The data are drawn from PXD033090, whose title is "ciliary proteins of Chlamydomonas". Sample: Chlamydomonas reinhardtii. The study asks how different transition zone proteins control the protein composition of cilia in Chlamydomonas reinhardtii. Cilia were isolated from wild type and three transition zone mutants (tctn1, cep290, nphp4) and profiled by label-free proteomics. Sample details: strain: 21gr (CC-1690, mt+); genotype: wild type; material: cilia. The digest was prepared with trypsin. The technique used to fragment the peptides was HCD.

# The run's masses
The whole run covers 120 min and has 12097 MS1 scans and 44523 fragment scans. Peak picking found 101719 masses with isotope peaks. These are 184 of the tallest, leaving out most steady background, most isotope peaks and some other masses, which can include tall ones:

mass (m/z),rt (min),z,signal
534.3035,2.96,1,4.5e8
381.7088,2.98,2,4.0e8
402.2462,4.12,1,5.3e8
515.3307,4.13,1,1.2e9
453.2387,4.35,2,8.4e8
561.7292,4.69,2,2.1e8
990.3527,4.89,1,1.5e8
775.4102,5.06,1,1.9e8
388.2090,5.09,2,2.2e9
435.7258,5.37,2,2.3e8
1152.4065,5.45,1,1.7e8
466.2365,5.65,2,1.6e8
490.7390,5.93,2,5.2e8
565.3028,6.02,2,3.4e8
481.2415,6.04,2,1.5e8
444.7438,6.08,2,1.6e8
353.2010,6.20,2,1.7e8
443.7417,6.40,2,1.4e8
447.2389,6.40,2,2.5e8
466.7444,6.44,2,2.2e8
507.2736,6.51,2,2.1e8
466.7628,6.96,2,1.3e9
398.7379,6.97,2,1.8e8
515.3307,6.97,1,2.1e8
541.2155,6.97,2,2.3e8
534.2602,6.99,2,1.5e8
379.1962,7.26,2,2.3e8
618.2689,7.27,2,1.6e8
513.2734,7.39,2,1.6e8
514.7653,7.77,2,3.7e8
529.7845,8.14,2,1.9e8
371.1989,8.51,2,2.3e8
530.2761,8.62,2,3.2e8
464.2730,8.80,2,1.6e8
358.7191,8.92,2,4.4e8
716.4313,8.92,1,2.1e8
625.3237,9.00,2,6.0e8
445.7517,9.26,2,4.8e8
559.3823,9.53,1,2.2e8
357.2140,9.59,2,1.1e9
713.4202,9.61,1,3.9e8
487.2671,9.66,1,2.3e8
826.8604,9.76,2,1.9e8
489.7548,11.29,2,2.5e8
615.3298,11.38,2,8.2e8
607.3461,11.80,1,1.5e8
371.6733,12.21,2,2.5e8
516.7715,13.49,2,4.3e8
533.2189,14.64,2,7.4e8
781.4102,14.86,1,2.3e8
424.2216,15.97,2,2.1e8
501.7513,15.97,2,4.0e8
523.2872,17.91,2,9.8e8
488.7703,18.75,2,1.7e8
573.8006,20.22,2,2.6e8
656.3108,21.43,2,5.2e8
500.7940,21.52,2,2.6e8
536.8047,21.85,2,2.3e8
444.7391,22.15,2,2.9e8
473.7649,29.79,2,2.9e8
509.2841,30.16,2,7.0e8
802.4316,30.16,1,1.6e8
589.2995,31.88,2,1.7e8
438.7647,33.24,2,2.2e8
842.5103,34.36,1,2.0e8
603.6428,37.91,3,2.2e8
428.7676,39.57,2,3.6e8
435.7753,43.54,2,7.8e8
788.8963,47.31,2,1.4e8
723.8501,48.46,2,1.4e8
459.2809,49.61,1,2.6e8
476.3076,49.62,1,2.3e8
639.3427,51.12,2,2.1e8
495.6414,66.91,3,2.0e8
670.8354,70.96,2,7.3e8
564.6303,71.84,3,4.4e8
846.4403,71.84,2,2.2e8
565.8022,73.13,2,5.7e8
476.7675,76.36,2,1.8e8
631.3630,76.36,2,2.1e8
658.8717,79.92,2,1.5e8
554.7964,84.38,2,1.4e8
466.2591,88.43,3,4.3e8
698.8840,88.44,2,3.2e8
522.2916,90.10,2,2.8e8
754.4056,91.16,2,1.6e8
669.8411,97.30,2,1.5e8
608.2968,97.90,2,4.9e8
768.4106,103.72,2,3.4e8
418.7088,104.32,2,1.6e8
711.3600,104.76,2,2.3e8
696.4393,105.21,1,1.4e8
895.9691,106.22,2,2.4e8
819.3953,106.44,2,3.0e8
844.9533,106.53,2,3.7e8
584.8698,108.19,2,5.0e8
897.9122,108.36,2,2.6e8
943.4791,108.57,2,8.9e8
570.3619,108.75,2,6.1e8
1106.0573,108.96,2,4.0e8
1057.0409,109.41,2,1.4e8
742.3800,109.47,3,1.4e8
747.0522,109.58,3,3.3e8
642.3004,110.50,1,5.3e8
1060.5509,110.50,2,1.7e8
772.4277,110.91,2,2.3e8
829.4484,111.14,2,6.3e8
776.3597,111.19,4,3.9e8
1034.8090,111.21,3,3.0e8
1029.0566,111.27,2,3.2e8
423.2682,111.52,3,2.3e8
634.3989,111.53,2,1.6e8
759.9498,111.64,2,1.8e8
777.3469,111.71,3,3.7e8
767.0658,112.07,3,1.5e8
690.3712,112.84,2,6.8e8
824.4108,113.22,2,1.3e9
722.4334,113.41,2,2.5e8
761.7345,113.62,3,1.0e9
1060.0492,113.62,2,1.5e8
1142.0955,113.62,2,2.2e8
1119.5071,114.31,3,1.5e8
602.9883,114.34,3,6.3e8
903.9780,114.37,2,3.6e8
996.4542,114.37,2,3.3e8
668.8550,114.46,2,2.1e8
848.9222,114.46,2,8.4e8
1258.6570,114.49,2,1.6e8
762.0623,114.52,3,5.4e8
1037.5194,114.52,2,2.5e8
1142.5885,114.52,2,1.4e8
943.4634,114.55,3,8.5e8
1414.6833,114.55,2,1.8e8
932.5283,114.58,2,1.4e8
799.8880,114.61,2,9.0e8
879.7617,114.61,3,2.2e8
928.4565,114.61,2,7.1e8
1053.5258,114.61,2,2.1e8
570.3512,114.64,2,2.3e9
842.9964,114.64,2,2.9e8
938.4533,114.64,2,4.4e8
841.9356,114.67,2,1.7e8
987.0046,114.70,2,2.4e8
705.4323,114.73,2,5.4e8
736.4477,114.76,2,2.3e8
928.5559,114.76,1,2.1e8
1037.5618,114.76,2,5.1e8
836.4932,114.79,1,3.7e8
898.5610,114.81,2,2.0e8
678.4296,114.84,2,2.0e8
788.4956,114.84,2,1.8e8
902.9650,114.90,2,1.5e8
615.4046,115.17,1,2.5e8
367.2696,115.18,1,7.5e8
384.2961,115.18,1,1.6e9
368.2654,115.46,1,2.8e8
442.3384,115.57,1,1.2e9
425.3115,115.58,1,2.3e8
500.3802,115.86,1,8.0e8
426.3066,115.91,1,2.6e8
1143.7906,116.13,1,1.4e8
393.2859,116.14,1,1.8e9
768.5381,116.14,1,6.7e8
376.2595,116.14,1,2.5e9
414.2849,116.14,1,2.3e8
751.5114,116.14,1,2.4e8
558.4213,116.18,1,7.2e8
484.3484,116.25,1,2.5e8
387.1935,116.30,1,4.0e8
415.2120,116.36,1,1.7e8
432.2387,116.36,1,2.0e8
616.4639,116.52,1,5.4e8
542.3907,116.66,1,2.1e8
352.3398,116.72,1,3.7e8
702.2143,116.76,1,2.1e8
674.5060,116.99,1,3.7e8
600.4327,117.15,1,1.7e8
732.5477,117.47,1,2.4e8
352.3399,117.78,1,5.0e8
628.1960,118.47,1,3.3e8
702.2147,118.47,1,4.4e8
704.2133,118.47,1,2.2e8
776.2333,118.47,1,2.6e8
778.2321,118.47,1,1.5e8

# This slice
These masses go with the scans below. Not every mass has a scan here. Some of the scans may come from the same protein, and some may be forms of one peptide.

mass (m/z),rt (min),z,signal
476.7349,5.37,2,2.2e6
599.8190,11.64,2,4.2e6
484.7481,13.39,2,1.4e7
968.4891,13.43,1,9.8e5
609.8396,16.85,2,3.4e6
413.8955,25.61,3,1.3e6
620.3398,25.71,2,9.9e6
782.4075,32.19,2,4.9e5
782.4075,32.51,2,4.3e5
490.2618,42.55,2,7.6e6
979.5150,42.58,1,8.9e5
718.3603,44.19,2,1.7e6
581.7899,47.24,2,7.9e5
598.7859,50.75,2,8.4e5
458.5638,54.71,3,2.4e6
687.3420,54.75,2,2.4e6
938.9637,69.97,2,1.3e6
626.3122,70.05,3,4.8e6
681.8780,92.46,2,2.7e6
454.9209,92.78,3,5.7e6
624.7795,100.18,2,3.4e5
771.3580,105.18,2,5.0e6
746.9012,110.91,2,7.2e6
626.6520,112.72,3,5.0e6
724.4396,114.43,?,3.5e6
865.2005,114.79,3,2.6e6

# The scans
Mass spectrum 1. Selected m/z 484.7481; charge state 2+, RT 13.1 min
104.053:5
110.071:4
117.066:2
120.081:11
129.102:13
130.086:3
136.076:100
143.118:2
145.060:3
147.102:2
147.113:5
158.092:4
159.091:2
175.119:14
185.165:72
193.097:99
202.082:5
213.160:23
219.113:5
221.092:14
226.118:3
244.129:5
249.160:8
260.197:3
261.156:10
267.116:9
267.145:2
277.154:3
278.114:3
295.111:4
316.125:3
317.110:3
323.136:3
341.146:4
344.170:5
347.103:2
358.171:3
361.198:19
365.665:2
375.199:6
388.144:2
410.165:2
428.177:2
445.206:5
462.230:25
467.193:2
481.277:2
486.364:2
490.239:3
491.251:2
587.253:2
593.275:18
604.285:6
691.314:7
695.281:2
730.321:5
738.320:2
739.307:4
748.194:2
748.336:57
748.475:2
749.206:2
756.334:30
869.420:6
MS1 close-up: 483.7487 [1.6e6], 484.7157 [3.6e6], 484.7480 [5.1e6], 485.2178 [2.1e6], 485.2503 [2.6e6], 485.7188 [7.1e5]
Peptide matches:
1. VLYMSNNK	0.99
Source protein: Dynein axonemal light chain 1 (LC1, Q9XHH2)
Peak identities: 147.113 y1 | 261.156 y2 | 375.199 y3 | 462.230 y4 | 593.275 y5 | 756.334 y6 | 869.420 y7 | 213.160 b2 | 129.102 y1-H2O | 130.086 y1-NH3 | 244.129 y2-NH3 | 358.171 y3-NH3 | 445.206 y4-NH3 | 738.320 y6-H2O | 739.307 y6-NH3 | 691.314 b6-NH3 | 185.165 a2 | 202.082 internal SN | 249.160 internal LY-CO | 267.116 internal YM-CO | 277.154 internal LY | 295.111 internal YM | 316.125 internal SNN | 104.053 Imm-M | 136.076 Imm-Y

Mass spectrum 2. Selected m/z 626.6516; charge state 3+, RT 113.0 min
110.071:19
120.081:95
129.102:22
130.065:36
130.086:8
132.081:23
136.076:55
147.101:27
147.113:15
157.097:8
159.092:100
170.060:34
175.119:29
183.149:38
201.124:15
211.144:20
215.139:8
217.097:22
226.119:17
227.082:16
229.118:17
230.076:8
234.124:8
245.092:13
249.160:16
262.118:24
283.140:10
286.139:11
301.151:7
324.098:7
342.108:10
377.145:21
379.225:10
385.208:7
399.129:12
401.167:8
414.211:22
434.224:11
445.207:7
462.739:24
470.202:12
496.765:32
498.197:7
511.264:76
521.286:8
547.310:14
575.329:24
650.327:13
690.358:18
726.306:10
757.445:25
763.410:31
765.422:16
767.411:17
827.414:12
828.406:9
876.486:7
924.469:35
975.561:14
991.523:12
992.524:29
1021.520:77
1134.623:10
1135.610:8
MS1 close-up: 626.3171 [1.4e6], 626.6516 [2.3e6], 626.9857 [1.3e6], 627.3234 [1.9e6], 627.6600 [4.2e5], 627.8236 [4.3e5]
Peptide matches:
1. WGDGVEVLPPHDTWLR isolated at M+1	0.90
Source protein: Uncharacterized protein (CHLRE_14g611100v5, A0A2K3CX87)
Peak identities: 175.119 y1 | 575.329 y4 | 690.358 y5 | 827.414 y6 | 414.211 y6^2+ | 924.469 y7 | 462.739 y7^2+ | 1021.520 y8 | 511.264 y8^2+ | 230.076 internal GDG | 286.139 internal GVE | 385.208 internal GVEV | 401.167 internal DGVE | 110.071 Imm-H | 159.092 Imm-W

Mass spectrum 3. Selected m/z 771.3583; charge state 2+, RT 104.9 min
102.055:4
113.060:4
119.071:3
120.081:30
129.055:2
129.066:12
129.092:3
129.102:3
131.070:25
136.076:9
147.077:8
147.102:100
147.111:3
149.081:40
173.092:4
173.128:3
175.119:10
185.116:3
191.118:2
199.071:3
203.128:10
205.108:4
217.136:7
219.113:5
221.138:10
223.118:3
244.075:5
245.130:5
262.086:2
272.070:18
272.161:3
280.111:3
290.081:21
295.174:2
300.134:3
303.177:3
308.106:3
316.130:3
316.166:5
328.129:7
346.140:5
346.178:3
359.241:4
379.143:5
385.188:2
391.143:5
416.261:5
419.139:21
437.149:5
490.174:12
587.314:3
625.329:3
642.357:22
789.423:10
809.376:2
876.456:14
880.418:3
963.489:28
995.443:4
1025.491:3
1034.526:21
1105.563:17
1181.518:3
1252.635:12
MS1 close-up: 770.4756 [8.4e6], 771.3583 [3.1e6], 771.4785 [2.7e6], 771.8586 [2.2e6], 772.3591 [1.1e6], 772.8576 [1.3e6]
Peptide matches:
1. EC(cam)FAASSFPELQR	0.99
Source protein: Uncharacterized protein (CHLRE_14g611100v5, A0A2K3CX87)
Peak identities: 175.119 y1 | 303.177 y2 | 416.261 y3 | 642.357 y5 | 789.423 y6 | 876.456 y7 | 963.489 y8 | 1034.526 y9 | 1105.563 y10 | 1252.635 y11 | 290.081 b2 | 437.149 b3 | 625.329 y5-NH3 | 272.070 b2-H2O | 419.139 b3-H2O | 490.174 b4-H2O | 102.055 a1 | 262.086 a2 | 191.118 internal FA-CO | 219.113 internal FA | 245.130 internal FP | 280.111 internal C(cam)F-CO | 308.106 internal C(cam)F | 379.143 internal C(cam)FA | 120.081 Imm-F

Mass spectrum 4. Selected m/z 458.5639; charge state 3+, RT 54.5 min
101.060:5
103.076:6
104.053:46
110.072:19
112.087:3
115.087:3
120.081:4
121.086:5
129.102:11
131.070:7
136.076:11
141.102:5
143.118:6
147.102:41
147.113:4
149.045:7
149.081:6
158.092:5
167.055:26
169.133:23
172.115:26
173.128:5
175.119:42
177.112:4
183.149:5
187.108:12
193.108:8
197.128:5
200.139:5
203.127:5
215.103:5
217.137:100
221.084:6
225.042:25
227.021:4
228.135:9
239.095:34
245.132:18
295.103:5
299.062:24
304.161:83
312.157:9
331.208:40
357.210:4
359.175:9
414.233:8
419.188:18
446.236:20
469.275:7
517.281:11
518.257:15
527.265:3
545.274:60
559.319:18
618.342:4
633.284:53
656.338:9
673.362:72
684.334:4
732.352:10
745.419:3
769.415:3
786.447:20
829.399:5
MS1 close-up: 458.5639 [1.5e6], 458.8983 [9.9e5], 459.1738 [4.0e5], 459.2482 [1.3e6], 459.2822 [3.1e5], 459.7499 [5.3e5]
Peptide matches:
1. KLDGMPVDVDER	0.99
Source protein: Dynein axonemal light chain 1 (LC1, Q9XHH2)
Peak identities: 175.119 y1 | 304.161 y2 | 419.188 y3 | 518.257 y4 | 633.284 y5 | 732.352 y6 | 829.399 y7 | 357.210 b3 | 414.233 b4 | 545.274 b5 | 158.092 y1-NH3 | 527.265 b5-H2O | 517.281 a5 | 312.157 internal PVD | 104.053 Imm-M | 112.087 Imm-R-NH3

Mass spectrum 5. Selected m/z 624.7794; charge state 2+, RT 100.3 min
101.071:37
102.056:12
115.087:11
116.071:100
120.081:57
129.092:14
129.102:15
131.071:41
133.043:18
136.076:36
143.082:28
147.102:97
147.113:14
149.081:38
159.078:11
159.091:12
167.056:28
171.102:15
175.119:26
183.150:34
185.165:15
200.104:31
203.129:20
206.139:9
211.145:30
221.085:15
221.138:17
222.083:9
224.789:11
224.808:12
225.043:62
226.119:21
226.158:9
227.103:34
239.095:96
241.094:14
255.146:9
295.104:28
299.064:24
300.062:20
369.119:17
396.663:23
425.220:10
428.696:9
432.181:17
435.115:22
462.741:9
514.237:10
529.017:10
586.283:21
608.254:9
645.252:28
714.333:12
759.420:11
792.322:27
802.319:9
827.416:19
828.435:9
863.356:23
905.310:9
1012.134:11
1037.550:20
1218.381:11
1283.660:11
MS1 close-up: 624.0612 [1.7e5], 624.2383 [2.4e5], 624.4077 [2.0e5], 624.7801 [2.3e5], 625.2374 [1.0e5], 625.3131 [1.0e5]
Peptide matches:
1. NC(cam)C(cam)PLFAAAQP	0.99
Source protein: Pherophorin-C2 protein (Q3HTK5)
Peak identities: 116.071 y1 | 435.115 b3 | 645.252 b5 | 792.322 b6 | 863.356 b7 | 226.119 y2-H2O | 227.103 y2-NH3 | 101.071 Imm-Q | 120.081 Imm-F | 133.043 Imm-C(cam)

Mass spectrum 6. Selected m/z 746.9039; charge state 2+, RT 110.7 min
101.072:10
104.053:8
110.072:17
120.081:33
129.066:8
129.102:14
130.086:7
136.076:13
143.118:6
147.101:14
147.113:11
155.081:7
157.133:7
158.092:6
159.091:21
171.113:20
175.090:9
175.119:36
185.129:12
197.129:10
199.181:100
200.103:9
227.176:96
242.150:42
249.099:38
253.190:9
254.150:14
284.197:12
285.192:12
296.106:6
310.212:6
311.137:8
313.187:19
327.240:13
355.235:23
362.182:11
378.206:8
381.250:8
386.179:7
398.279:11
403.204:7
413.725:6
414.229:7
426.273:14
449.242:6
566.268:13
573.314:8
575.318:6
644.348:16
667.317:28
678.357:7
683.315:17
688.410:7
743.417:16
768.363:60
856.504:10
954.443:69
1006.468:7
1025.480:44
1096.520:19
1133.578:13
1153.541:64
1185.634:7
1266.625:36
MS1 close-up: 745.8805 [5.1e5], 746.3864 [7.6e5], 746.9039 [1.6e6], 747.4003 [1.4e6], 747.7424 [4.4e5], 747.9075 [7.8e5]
Peptide matches:
1. LLLGAAWTTYNNR	0.99
Source protein: Uncharacterized protein (CHLRE_14g611100v5, A0A2K3CX87)
Peak identities: 175.119 y1 | 403.204 y3 | 566.268 y4 | 667.317 y5 | 768.363 y6 | 954.443 y7 | 1025.480 y8 | 1096.520 y9 | 1153.541 y10 | 1266.625 y11 | 227.176 b2 | 158.092 y1-NH3 | 386.179 y3-NH3 | 199.181 a2 | 101.072 internal GA-CO | 129.066 internal GA | 143.118 internal LG-CO | 171.113 internal LG | 200.103 internal GAA | 242.150 internal LGA | 284.197 internal LLG | 313.187 internal LGAA | 355.235 internal LLGA | 136.076 Imm-Y | 159.091 Imm-W

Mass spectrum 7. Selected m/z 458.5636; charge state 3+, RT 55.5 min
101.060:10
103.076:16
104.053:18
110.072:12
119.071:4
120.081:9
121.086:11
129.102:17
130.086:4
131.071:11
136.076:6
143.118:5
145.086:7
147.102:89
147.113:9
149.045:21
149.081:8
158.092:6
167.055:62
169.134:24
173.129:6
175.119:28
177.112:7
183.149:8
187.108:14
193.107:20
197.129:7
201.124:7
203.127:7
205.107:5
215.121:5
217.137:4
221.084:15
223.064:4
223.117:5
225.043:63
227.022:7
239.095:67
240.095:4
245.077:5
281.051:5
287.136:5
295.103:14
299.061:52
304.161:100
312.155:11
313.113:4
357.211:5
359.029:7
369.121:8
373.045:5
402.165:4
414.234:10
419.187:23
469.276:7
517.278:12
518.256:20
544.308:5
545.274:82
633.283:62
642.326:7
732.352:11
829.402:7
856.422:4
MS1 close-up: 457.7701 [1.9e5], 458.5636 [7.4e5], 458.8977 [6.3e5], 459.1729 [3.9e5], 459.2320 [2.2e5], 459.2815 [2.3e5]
The same precursor as scan 4. The peaks in common include that scan's b5, y1, y2, y3, y4, y5, y6 and y7.
Peptide matches:
1. KLDGMPVDVDER	0.99
Source protein: Dynein axonemal light chain 1 (LC1, Q9XHH2)
Peak identities: 175.119 y1 | 304.161 y2 | 419.187 y3 | 518.256 y4 | 633.283 y5 | 732.352 y6 | 829.402 y7 | 357.211 b3 | 414.234 b4 | 545.274 b5 | 642.326 b6 | 856.422 b8 | 158.092 y1-NH3 | 287.136 y2-NH3 | 402.165 y3-NH3 | 517.278 a5 | 312.155 internal PVD | 104.053 Imm-M

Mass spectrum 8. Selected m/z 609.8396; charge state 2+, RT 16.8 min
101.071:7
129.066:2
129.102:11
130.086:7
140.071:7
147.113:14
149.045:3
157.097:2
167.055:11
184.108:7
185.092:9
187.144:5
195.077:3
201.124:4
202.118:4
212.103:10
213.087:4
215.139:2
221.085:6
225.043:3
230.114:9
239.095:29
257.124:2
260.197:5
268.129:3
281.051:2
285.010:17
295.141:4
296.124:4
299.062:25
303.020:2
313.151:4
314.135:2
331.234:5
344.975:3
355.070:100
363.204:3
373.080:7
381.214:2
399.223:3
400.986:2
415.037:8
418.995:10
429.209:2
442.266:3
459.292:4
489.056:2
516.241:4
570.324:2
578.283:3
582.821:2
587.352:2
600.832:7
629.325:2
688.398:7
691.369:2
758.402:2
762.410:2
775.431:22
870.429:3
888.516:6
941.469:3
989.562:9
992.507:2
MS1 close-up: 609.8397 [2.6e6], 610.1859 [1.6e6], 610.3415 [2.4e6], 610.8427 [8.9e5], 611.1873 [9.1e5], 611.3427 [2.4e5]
Peptide matches:
1. QTTLSTQQAIK	0.99
Source protein: PGG domain-containing protein (CHLRE_12g543500v5, A8IY23)
Peak identities: 147.113 y1 | 260.197 y2 | 331.234 y3 | 459.292 y4 | 587.352 y5 | 688.398 y6 | 775.431 y7 | 888.516 y8 | 989.562 y9 | 230.114 b2 | 129.102 y1-H2O | 130.086 y1-NH3 | 442.266 y4-NH3 | 570.324 y5-NH3 | 758.402 y7-NH3 | 212.103 b2-H2O | 213.087 b2-NH3 | 313.151 b3-H2O | 314.135 b3-NH3 | 870.429 b8-H2O | 941.469 b9-H2O | 101.071 a1 | 202.118 a2 | 600.832 p-H2O^2+ | 429.209 internal TQQA

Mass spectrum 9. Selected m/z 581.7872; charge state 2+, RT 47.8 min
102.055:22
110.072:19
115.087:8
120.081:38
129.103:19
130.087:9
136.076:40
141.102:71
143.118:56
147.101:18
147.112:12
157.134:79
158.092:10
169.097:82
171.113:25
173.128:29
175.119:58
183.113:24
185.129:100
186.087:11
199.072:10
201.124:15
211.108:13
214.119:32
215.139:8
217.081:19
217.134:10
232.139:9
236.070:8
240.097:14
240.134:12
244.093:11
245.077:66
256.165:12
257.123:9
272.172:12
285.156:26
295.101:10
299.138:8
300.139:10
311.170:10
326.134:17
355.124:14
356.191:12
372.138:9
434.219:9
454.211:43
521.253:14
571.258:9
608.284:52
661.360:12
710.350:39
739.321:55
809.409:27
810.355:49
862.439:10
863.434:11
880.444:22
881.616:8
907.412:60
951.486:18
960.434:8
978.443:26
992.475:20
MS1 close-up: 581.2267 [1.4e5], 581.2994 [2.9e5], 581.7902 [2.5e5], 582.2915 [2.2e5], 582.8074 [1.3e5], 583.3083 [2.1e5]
Peptide matches:
1. AIAPAMSSMAGR	0.90
Source protein: Pherophorin-C2 protein (Q3HTK5)
Peak identities: 175.119 y1 | 232.139 y2 | 434.219 y4 | 521.253 y5 | 608.284 y6 | 739.321 y7 | 810.355 y8 | 907.412 y9 | 454.211 y9^2+ | 978.443 y10 | 185.129 b2 | 256.165 b3 | 158.092 y1-NH3 | 960.434 y10-H2O | 157.134 a2 | 240.134 internal APA | 300.139 internal PAM

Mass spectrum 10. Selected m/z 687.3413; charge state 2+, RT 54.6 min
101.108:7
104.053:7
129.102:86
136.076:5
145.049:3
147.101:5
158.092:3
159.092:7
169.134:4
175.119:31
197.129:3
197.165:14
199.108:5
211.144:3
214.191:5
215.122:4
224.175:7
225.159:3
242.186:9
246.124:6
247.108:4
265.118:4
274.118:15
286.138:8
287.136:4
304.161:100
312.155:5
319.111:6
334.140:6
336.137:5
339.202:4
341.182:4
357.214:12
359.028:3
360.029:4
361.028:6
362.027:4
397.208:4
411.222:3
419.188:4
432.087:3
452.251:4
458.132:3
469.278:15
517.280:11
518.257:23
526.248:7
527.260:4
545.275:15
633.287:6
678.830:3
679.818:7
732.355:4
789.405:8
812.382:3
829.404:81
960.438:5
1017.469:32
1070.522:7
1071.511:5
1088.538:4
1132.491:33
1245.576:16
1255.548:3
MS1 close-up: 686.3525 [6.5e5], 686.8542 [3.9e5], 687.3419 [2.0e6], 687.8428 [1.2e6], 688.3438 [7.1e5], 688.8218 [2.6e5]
Same neutral mass as scan 7, at another charge. Shared peaks include scan 7's b5, y1, y2, y3, y4, y5, y6 and y7.
Peptide matches:
1. KLDGMPVDVDER	0.99
Source protein: Dynein axonemal light chain 1 (LC1, Q9XHH2)
Peak identities: 175.119 y1 | 304.161 y2 | 419.188 y3 | 518.257 y4 | 633.287 y5 | 732.355 y6 | 829.404 y7 | 960.438 y8 | 1017.469 y9 | 1132.491 y10 | 1245.576 y11 | 242.186 b2 | 357.214 b3 | 545.275 b5 | 1070.522 b10 | 158.092 y1-NH3 | 287.136 y2-NH3 | 812.382 y7-NH3 | 224.175 b2-H2O | 225.159 b2-NH3 | 339.202 b3-H2O | 397.208 b4-NH3 | 527.260 b5-H2O | 101.108 a1 | 214.191 a2 | 517.280 a5 | 678.830 p-NH3^2+ | 169.134 internal PV-CO | 197.129 internal PV | 286.138 internal LDG | 312.155 internal PVD | 411.222 internal PVDV | 526.248 internal PVDVD | 104.053 Imm-M

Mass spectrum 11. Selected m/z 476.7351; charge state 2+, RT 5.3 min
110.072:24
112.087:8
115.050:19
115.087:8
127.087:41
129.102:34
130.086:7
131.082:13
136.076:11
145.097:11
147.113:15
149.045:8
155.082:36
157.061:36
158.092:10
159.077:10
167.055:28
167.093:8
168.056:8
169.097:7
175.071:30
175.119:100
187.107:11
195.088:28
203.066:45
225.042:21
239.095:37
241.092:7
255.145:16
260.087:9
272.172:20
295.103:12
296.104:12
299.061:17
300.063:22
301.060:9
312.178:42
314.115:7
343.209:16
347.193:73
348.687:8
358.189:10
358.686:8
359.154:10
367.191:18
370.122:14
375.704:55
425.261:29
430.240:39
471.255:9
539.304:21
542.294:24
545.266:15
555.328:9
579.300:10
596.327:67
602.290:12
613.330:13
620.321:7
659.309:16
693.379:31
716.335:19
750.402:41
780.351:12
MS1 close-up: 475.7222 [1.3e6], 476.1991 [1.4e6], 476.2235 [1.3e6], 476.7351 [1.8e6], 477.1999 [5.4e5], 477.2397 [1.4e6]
Peptide matches:
1. SDGPGNLHR	0.99
Source protein: Ysc84 actin-binding domain-containing protein (CHLRE_12g541400v5, A0A2K3D6V9)
Peak identities: 175.119 y1 | 312.178 y2 | 425.261 y3 | 539.304 y4 | 596.327 y5 | 693.379 y6 | 347.193 y6^2+ | 750.402 y7 | 375.704 y7^2+ | 203.066 b2 | 260.087 b3 | 158.092 y1-NH3 | 579.300 y5-NH3 | 367.191 y7-NH3^2+ | 175.071 a2 | 127.087 internal GP-CO | 155.082 internal GP | 110.072 Imm-H | 112.087 Imm-R-NH3
Apparently also in the isolation window: KAEAAAATGGGNSAPR, charge 3, m/z 476.91; its peaks: 272.172 y2 | 343.209 y3 | 430.240 y4 | 471.255 b5 | 542.294 b6 | 613.330 b7

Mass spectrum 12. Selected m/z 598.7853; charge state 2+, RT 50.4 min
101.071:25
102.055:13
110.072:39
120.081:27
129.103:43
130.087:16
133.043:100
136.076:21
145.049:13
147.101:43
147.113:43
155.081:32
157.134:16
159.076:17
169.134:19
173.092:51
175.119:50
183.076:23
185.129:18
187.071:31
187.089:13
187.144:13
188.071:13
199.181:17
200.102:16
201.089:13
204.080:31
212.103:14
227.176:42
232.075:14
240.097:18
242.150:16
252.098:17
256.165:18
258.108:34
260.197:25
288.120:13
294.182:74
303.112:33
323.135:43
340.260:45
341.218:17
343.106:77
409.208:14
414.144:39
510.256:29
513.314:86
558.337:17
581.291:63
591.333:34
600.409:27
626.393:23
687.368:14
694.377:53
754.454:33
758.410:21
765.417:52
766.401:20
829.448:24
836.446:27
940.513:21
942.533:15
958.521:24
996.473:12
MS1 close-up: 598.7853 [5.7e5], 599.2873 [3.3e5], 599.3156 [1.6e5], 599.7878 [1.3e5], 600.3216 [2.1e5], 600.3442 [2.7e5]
Peptide matches:
1. EAC(cam)AAIATDFK	0.99
Source protein: Ysc84 actin-binding domain-containing protein (CHLRE_12g541400v5, A0A2K3D6V9)
Peak identities: 147.113 y1 | 294.182 y2 | 409.208 y3 | 510.256 y4 | 581.291 y5 | 694.377 y6 | 765.417 y7 | 836.446 y8 | 996.473 y9 | 201.089 b2 | 129.103 y1-H2O | 130.087 y1-NH3 | 183.076 b2-H2O | 343.106 b3-H2O | 414.144 b4-H2O | 102.055 a1 | 173.092 a2 | 256.165 internal AAI | 288.120 internal ATD | 303.112 internal AC(cam)A | 120.081 Imm-F | 133.043 Imm-C(cam)

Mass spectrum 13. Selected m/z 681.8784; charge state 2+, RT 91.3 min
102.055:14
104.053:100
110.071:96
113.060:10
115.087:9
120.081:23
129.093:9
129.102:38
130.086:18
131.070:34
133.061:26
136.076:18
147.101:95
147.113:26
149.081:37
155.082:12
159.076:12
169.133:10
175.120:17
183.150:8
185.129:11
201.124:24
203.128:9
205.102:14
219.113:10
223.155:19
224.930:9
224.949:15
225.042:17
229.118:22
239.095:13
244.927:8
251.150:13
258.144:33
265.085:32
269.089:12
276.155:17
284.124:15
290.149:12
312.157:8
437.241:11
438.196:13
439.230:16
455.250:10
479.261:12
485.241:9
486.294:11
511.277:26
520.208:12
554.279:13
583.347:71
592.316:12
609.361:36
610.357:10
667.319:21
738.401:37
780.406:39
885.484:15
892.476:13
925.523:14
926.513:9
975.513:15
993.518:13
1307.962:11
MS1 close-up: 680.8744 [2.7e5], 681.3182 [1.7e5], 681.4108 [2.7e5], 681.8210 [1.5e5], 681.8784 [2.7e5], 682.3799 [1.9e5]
Peptide matches:
1. VELHGMIPPIEK	0.99
Source protein: Dynein axonemal light chain 1 (LC1, Q9XHH2)
Peak identities: 147.113 y1 | 276.155 y2 | 486.294 y4 | 583.347 y5 | 511.277 y9^2+ | 229.118 b2 | 479.261 b4 | 667.319 b6 | 780.406 b7 | 439.230 b8^2+ | 129.102 y1-H2O | 130.086 y1-NH3 | 258.144 y2-H2O | 201.124 a2 | 437.241 internal PPIE | 102.055 Imm-E | 104.053 Imm-M | 110.071 Imm-H

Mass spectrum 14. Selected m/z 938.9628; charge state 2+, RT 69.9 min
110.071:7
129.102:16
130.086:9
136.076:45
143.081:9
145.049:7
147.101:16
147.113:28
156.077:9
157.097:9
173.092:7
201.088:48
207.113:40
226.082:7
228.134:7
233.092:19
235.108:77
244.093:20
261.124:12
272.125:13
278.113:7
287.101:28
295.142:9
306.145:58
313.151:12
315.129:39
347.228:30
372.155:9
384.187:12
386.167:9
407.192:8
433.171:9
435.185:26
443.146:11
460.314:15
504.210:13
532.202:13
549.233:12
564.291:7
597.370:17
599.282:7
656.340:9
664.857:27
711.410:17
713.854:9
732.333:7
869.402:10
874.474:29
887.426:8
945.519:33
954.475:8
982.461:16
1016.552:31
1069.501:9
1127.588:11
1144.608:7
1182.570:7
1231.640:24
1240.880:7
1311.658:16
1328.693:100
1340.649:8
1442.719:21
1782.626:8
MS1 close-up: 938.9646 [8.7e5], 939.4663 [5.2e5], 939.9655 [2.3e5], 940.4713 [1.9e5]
Peptide matches:
1. YAAENPSQAAYNHLSLK	0.99
Source protein: Uncharacterized protein (CHLRE_14g611100v5, A0A2K3CX87)
Peak identities: 147.113 y1 | 347.228 y3 | 460.314 y4 | 597.370 y5 | 711.410 y6 | 874.474 y7 | 945.519 y8 | 1016.552 y9 | 1144.608 y10 | 1231.640 y11 | 1328.693 y12 | 664.857 y12^2+ | 1442.719 y13 | 235.108 b2 | 306.145 b3 | 435.185 b4 | 549.233 b5 | 129.102 y1-H2O | 130.086 y1-NH3 | 1127.588 y10-NH3 | 564.291 y10-NH3^2+ | 1311.658 y12-NH3 | 656.340 y12-NH3^2+ | 532.202 b5-NH3 | 207.113 a2 | 407.192 a4 | 143.081 internal AA | 173.092 internal AE-CO | 201.088 internal AE | 226.082 internal EN-H2O | 244.093 internal EN | 272.125 internal AAE | 278.113 internal YN | 295.142 internal PSQ-H2O | 313.151 internal PSQ | 315.129 internal AEN | 384.187 internal PSQA | 386.167 internal AAEN | 110.071 Imm-H | 136.076 Imm-Y

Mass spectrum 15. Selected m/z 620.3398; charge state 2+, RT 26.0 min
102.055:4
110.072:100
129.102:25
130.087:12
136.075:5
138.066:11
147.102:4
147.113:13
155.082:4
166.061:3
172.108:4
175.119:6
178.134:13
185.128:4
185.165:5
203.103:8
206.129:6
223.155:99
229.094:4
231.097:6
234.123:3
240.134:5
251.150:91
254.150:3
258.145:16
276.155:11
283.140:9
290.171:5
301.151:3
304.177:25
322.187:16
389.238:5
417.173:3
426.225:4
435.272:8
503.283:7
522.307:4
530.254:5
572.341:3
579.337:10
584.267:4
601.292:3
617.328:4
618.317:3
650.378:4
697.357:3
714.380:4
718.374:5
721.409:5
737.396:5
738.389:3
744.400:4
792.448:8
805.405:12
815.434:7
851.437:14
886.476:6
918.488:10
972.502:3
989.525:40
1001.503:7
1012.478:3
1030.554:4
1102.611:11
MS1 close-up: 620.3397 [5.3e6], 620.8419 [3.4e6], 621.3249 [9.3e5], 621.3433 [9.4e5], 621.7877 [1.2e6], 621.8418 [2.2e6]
Peptide matches:
1. HLALSTNNIEK	0.99
Source protein: Dynein axonemal light chain 1 (LC1, Q9XHH2)
Peak identities: 147.113 y1 | 276.155 y2 | 389.238 y3 | 503.283 y4 | 617.328 y5 | 718.374 y6 | 805.405 y7 | 918.488 y8 | 989.525 y9 | 1102.611 y10 | 251.150 b2 | 322.187 b3 | 435.272 b4 | 522.307 b5 | 737.396 b7 | 851.437 b8 | 426.225 b8^2+ | 129.102 y1-H2O | 130.087 y1-NH3 | 258.145 y2-H2O | 972.502 y9-NH3 | 304.177 b3-H2O | 223.155 a2 | 185.128 internal LA | 229.094 internal NN | 417.173 internal STNN | 102.055 Imm-E | 110.072 Imm-H

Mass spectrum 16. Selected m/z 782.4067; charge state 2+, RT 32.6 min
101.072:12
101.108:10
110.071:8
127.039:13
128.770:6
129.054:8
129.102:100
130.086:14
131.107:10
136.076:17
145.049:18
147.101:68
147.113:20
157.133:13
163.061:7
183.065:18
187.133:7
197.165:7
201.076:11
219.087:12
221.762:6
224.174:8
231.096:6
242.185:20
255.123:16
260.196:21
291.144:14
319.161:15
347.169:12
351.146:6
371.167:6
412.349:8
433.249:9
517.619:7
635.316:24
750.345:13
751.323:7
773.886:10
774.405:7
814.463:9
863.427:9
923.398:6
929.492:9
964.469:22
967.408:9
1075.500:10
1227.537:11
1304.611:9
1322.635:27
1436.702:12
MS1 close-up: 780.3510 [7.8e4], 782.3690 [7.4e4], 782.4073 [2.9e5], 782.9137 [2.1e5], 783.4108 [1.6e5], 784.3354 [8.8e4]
Peptide matches:
1. KLTEQTLDSC(cam)QLK	0.99
Source protein: Uncharacterized protein (CHLRE_14g611100v5, A0A2K3CX87)
Peak identities: 147.113 y1 | 260.196 y2 | 635.316 y5 | 750.345 y6 | 863.427 y7 | 964.469 y8 | 1322.635 y11 | 242.185 b2 | 814.463 b7 | 929.492 b8 | 1304.611 b11 | 129.102 y1-H2O | 130.086 y1-NH3 | 1075.500 y9-NH3 | 224.174 b2-H2O | 101.108 a1 | 773.886 p-NH3^2+ | 101.072 Imm-Q

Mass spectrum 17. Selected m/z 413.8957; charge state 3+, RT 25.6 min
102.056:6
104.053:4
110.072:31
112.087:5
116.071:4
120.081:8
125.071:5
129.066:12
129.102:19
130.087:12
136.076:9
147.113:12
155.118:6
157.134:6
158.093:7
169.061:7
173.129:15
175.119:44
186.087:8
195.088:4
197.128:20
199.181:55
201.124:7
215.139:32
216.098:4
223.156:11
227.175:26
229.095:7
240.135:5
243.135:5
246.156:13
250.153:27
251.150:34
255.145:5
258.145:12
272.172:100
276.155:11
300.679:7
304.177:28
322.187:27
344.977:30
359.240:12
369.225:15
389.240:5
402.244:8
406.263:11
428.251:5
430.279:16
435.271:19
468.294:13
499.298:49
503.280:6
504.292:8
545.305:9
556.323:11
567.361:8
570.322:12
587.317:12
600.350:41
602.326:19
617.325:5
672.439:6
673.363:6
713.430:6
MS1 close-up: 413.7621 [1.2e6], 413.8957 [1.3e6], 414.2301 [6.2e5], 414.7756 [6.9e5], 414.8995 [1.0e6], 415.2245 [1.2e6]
Same neutral mass as scan 15, at another charge and at about the same time. The peaks in common include that scan's b2, b3, b4, y1, y2, y3, y4 and y5.
Peptide matches:
1. HLALSTNNIEK	0.99
Source protein: Dynein axonemal light chain 1 (LC1, Q9XHH2)
Peak identities: 147.113 y1 | 276.155 y2 | 389.240 y3 | 503.280 y4 | 617.325 y5 | 251.150 b2 | 322.187 b3 | 435.271 b4 | 129.102 y1-H2O | 130.087 y1-NH3 | 258.145 y2-H2O | 304.177 b3-H2O | 504.292 b5-H2O | 223.156 a2 | 102.056 Imm-E | 110.072 Imm-H

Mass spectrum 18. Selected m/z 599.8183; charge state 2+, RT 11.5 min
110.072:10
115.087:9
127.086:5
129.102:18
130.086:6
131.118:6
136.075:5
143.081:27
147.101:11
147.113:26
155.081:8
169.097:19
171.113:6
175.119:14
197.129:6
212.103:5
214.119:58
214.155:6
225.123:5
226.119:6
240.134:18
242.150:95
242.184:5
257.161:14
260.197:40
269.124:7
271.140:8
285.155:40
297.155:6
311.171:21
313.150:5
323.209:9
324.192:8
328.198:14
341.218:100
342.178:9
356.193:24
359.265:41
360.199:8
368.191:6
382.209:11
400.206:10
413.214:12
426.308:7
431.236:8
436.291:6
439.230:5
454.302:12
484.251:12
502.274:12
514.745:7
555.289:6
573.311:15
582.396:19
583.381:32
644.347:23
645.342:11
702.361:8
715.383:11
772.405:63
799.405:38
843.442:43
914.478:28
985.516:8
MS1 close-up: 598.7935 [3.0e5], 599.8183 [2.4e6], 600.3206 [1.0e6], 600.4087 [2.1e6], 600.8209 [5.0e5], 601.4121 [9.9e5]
Peptide matches:
1. AAAAAAGAAAAAGAGR	0.99
Source protein: Uncharacterized protein (CHLRE_26g757047v5, A0A2K3CN18)
Peak identities: 175.119 y1 | 360.199 y4 | 431.236 y5 | 502.274 y6 | 573.311 y7 | 644.347 y8 | 715.383 y9 | 772.405 y10 | 843.442 y11 | 914.478 y12 | 985.516 y13 | 143.081 b2 | 214.119 b3 | 285.155 b4 | 356.193 b5 | 484.251 b7 | 555.289 b8 | 115.087 a2 | 257.161 a4 | 328.198 a5 | 271.140 internal AAAG

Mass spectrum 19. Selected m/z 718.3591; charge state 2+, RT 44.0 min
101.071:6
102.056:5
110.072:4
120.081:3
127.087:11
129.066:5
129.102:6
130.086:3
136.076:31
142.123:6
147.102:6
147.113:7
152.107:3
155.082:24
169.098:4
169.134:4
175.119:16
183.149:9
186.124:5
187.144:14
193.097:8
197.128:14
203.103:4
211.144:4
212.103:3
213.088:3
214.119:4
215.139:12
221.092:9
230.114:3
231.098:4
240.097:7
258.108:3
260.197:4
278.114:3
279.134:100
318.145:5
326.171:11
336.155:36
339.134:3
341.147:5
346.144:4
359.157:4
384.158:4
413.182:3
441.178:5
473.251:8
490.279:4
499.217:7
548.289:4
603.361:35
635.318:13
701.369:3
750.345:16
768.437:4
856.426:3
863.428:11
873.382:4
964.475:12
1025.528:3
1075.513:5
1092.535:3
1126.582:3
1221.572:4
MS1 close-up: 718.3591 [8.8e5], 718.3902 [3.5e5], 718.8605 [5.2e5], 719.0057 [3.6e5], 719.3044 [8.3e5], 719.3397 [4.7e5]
Relative to scan 16, this peptide measures about 128.10 Da lighter. The peaks in common include that scan's y1, y2, y5, y6, y7 and y8.
Peptide matches:
1. LTEQTLDSC(cam)QLK	0.99
Source protein: Uncharacterized protein (CHLRE_14g611100v5, A0A2K3CX87)
Peak identities: 147.113 y1 | 260.197 y2 | 548.289 y4 | 635.318 y5 | 750.345 y6 | 863.428 y7 | 964.475 y8 | 1092.535 y9 | 1221.572 y10 | 215.139 b2 | 129.102 y1-H2O | 130.086 y1-NH3 | 1075.513 y9-NH3 | 197.128 b2-H2O | 326.171 b3-H2O | 187.144 a2 | 341.147 internal TEQ-H2O | 359.157 internal TEQ | 101.071 Imm-Q | 102.056 Imm-E

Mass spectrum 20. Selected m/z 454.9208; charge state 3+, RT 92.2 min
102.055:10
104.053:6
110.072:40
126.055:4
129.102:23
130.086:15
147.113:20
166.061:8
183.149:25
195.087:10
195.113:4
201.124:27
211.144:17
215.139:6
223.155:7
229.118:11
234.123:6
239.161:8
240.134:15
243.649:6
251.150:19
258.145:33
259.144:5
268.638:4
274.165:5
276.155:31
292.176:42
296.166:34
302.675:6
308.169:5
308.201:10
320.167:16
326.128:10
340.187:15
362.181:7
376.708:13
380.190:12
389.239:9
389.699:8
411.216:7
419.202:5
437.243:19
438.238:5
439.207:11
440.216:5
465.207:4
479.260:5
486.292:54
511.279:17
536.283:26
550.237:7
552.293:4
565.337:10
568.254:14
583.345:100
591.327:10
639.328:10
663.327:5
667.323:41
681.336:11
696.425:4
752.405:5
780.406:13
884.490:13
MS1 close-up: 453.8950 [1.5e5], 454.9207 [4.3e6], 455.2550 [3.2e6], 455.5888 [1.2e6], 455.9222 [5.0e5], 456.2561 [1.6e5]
Same neutral mass as scan 13, at another charge. Recurring here: that scan's b4, b6, b7, y1, y2, y4, y5 and y9^2+.
Peptide matches:
1. VELHGMIPPIEK	0.99
Source protein: Dynein axonemal light chain 1 (LC1, Q9XHH2)
Peak identities: 147.113 y1 | 276.155 y2 | 389.239 y3 | 486.292 y4 | 243.649 y4^2+ | 583.345 y5 | 292.176 y5^2+ | 696.425 y6 | 884.490 y8 | 511.279 y9^2+ | 229.118 b2 | 479.260 b4 | 240.134 b4^2+ | 536.283 b5 | 667.323 b6 | 780.406 b7 | 129.102 y1-H2O | 130.086 y1-NH3 | 258.145 y2-H2O | 565.337 y5-H2O | 201.124 a2 | 639.328 a6 | 183.149 internal IP-CO | 195.087 internal HG | 195.113 internal PP | 211.144 internal IP | 223.155 internal LH-CO | 251.150 internal LH | 308.169 internal LHG | 326.128 internal HGM | 340.187 internal PIE | 362.181 internal ELH-H2O | 380.190 internal ELH | 102.055 Imm-E | 104.053 Imm-M | 110.072 Imm-H

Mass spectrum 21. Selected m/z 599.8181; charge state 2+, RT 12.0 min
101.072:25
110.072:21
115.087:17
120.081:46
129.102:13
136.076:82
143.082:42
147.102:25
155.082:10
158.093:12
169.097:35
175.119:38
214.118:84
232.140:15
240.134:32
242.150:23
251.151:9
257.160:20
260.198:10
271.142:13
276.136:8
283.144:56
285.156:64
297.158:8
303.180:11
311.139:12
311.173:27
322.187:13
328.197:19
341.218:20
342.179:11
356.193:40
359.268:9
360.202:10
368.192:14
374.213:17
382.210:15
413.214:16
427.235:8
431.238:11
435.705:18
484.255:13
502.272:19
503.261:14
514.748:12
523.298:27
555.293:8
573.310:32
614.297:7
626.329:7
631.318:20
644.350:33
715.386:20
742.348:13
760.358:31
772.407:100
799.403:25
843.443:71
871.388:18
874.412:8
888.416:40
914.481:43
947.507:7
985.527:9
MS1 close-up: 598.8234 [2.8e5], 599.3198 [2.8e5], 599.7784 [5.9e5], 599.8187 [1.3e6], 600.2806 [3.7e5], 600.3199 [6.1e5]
The same precursor as scan 18. Shared peaks include scan 18's y6, y7, y8, y9, y10, y11, y12 and y13.
Peptide matches:
1. AAAAAAGAAAAAGAGR	0.99
Source protein: Uncharacterized protein (CHLRE_26g757047v5, A0A2K3CN18)
Peak identities: 175.119 y1 | 232.140 y2 | 303.180 y3 | 360.202 y4 | 431.238 y5 | 502.272 y6 | 573.310 y7 | 644.350 y8 | 715.386 y9 | 772.407 y10 | 843.443 y11 | 914.481 y12 | 985.527 y13 | 143.082 b2 | 214.118 b3 | 285.156 b4 | 356.193 b5 | 427.235 b6 | 484.255 b7 | 555.293 b8 | 626.329 b9 | 158.093 y1-NH3 | 115.087 a2 | 257.160 a4 | 328.197 a5 | 271.142 internal AAAG

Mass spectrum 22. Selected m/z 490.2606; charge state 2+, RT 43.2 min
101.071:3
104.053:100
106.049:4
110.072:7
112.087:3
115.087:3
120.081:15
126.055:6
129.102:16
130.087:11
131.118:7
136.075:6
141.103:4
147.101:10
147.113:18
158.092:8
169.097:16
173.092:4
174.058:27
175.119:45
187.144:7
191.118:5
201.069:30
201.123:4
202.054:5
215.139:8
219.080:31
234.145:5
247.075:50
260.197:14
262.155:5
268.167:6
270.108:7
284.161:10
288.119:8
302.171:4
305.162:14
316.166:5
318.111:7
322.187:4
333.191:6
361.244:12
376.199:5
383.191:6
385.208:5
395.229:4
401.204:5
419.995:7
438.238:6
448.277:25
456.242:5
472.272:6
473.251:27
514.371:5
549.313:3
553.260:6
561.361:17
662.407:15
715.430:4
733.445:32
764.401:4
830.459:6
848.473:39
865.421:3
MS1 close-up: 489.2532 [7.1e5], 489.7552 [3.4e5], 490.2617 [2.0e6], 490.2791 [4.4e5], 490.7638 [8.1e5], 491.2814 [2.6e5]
Peptide matches:
1. MDATLSTLK	0.99
Source protein: Dynein axonemal light chain 1 (LC1, Q9XHH2)
Peak identities: 147.113 y1 | 260.197 y2 | 361.244 y3 | 448.277 y4 | 561.361 y5 | 662.407 y6 | 733.445 y7 | 848.473 y8 | 247.075 b2 | 318.111 b3 | 129.102 y1-H2O | 130.087 y1-NH3 | 715.430 y7-H2O | 830.459 y8-H2O | 219.080 a2 | 173.092 internal AT | 187.144 internal TL-CO | 201.123 internal LS | 215.139 internal TL | 270.108 internal DAT-H2O | 284.161 internal TLS-H2O | 288.119 internal DAT | 302.171 internal TLS | 401.204 internal DATL | 104.053 Imm-M

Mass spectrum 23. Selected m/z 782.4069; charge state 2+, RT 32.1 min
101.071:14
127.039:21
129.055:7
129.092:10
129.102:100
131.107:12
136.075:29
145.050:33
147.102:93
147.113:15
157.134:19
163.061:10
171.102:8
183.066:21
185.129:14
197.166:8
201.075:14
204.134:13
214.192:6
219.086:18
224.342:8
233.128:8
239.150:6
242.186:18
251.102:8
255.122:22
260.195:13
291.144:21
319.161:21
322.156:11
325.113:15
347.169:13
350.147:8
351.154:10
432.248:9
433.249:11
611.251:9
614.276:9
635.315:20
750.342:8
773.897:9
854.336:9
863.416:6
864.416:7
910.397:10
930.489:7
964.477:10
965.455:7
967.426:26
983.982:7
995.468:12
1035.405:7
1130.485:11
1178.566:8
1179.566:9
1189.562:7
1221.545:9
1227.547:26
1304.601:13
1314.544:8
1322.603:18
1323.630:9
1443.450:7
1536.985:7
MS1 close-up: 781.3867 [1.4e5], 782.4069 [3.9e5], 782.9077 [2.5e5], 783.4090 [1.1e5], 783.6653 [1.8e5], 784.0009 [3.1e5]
Same precursor as scan 16. Shared peaks include that scan's b2, b11, y1, y2, y5, y6, y7 and y8.
Peptide matches:
1. KLTEQTLDSC(cam)QLK	0.90
Source protein: Uncharacterized protein (CHLRE_14g611100v5, A0A2K3CX87)
Peak identities: 147.113 y1 | 260.195 y2 | 635.315 y5 | 750.342 y6 | 863.416 y7 | 964.477 y8 | 1322.603 y11 | 242.186 b2 | 1304.601 b11 | 129.102 y1-H2O | 214.192 a2 | 773.897 p-NH3^2+ | 101.071 Imm-Q

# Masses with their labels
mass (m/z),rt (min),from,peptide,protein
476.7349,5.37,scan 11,SDGPGNLHR,Ysc84 actin-binding domain-containing protein (A0A2K3D6V9)
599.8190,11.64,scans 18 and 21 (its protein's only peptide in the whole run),AAAAAAGAAAAAGAGR,Uncharacterized protein (A0A2K3CN18) (rests on one peptide)
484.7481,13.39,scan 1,VLYMSNNK,LC1
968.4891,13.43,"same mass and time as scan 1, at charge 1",VLYMSNNK,LC1
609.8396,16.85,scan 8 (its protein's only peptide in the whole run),QTTLSTQQAIK,PGG domain-containing protein (A8IY23) (rests on one peptide)
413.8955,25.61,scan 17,HLALSTNNIEK,LC1
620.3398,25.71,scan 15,HLALSTNNIEK,LC1
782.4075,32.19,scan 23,KLTEQTLDSC(cam)QLK,Uncharacterized protein (A0A2K3CX87)
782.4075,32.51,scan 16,KLTEQTLDSC(cam)QLK,Uncharacterized protein (A0A2K3CX87)
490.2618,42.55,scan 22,MDATLSTLK,LC1
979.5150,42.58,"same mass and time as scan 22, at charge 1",MDATLSTLK,LC1
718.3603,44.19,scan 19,LTEQTLDSC(cam)QLK,Uncharacterized protein (A0A2K3CX87)
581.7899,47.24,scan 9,AIAPAMSSMAGR,Pherophorin-C2 protein (Q3HTK5)
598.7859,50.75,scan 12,EAC(cam)AAIATDFK,Ysc84 actin-binding domain-containing protein (A0A2K3D6V9)
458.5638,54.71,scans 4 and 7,KLDGMPVDVDER,LC1
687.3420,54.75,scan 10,KLDGMPVDVDER,LC1
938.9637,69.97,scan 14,YAAENPSQAAYNHLSLK,Uncharacterized protein (A0A2K3CX87)
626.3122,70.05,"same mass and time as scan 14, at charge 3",YAAENPSQAAYNHLSLK,Uncharacterized protein (A0A2K3CX87)
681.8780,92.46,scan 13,VELHGMIPPIEK,LC1
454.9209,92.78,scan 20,VELHGMIPPIEK,LC1
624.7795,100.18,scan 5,NC(cam)C(cam)PLFAAAQP,Pherophorin-C2 protein (Q3HTK5)
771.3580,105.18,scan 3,EC(cam)FAASSFPELQR,Uncharacterized protein (A0A2K3CX87)
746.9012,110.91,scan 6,LLLGAAWTTYNNR,Uncharacterized protein (A0A2K3CX87)
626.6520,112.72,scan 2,WGDGVEVLPPHDTWLR isolated at M+1,Uncharacterized protein (A0A2K3CX87)
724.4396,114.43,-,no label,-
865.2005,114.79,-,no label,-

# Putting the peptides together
- Scans 1, 4, 7, 10, 13, 15, 17, 20 and 22: 5 peptides of Dynein axonemal light chain 1 (LC1, Q9XHH2). These scans cover residues 28-48, 52-62, 119-126 and 178-189 of its 198 residues.
- Scans 2, 3, 6, 14, 16, 19 and 23: 6 peptides of Uncharacterized protein (CHLRE_14g611100v5, A0A2K3CX87). These scans cover residues 102-117, 253-269, 276-288, 311-323 and 401-413 of its 479 residues.
- Scans 5 and 9: 2 peptides of Pherophorin-C2 protein (Q3HTK5). These scans cover residues 712-723 and 843-853 of its 853 residues.
- Scans 11 and 12: 2 peptides of Ysc84 actin-binding domain-containing protein (CHLRE_12g541400v5, A0A2K3D6V9). These scans cover residues 137-145 and 219-229 of its 234 residues.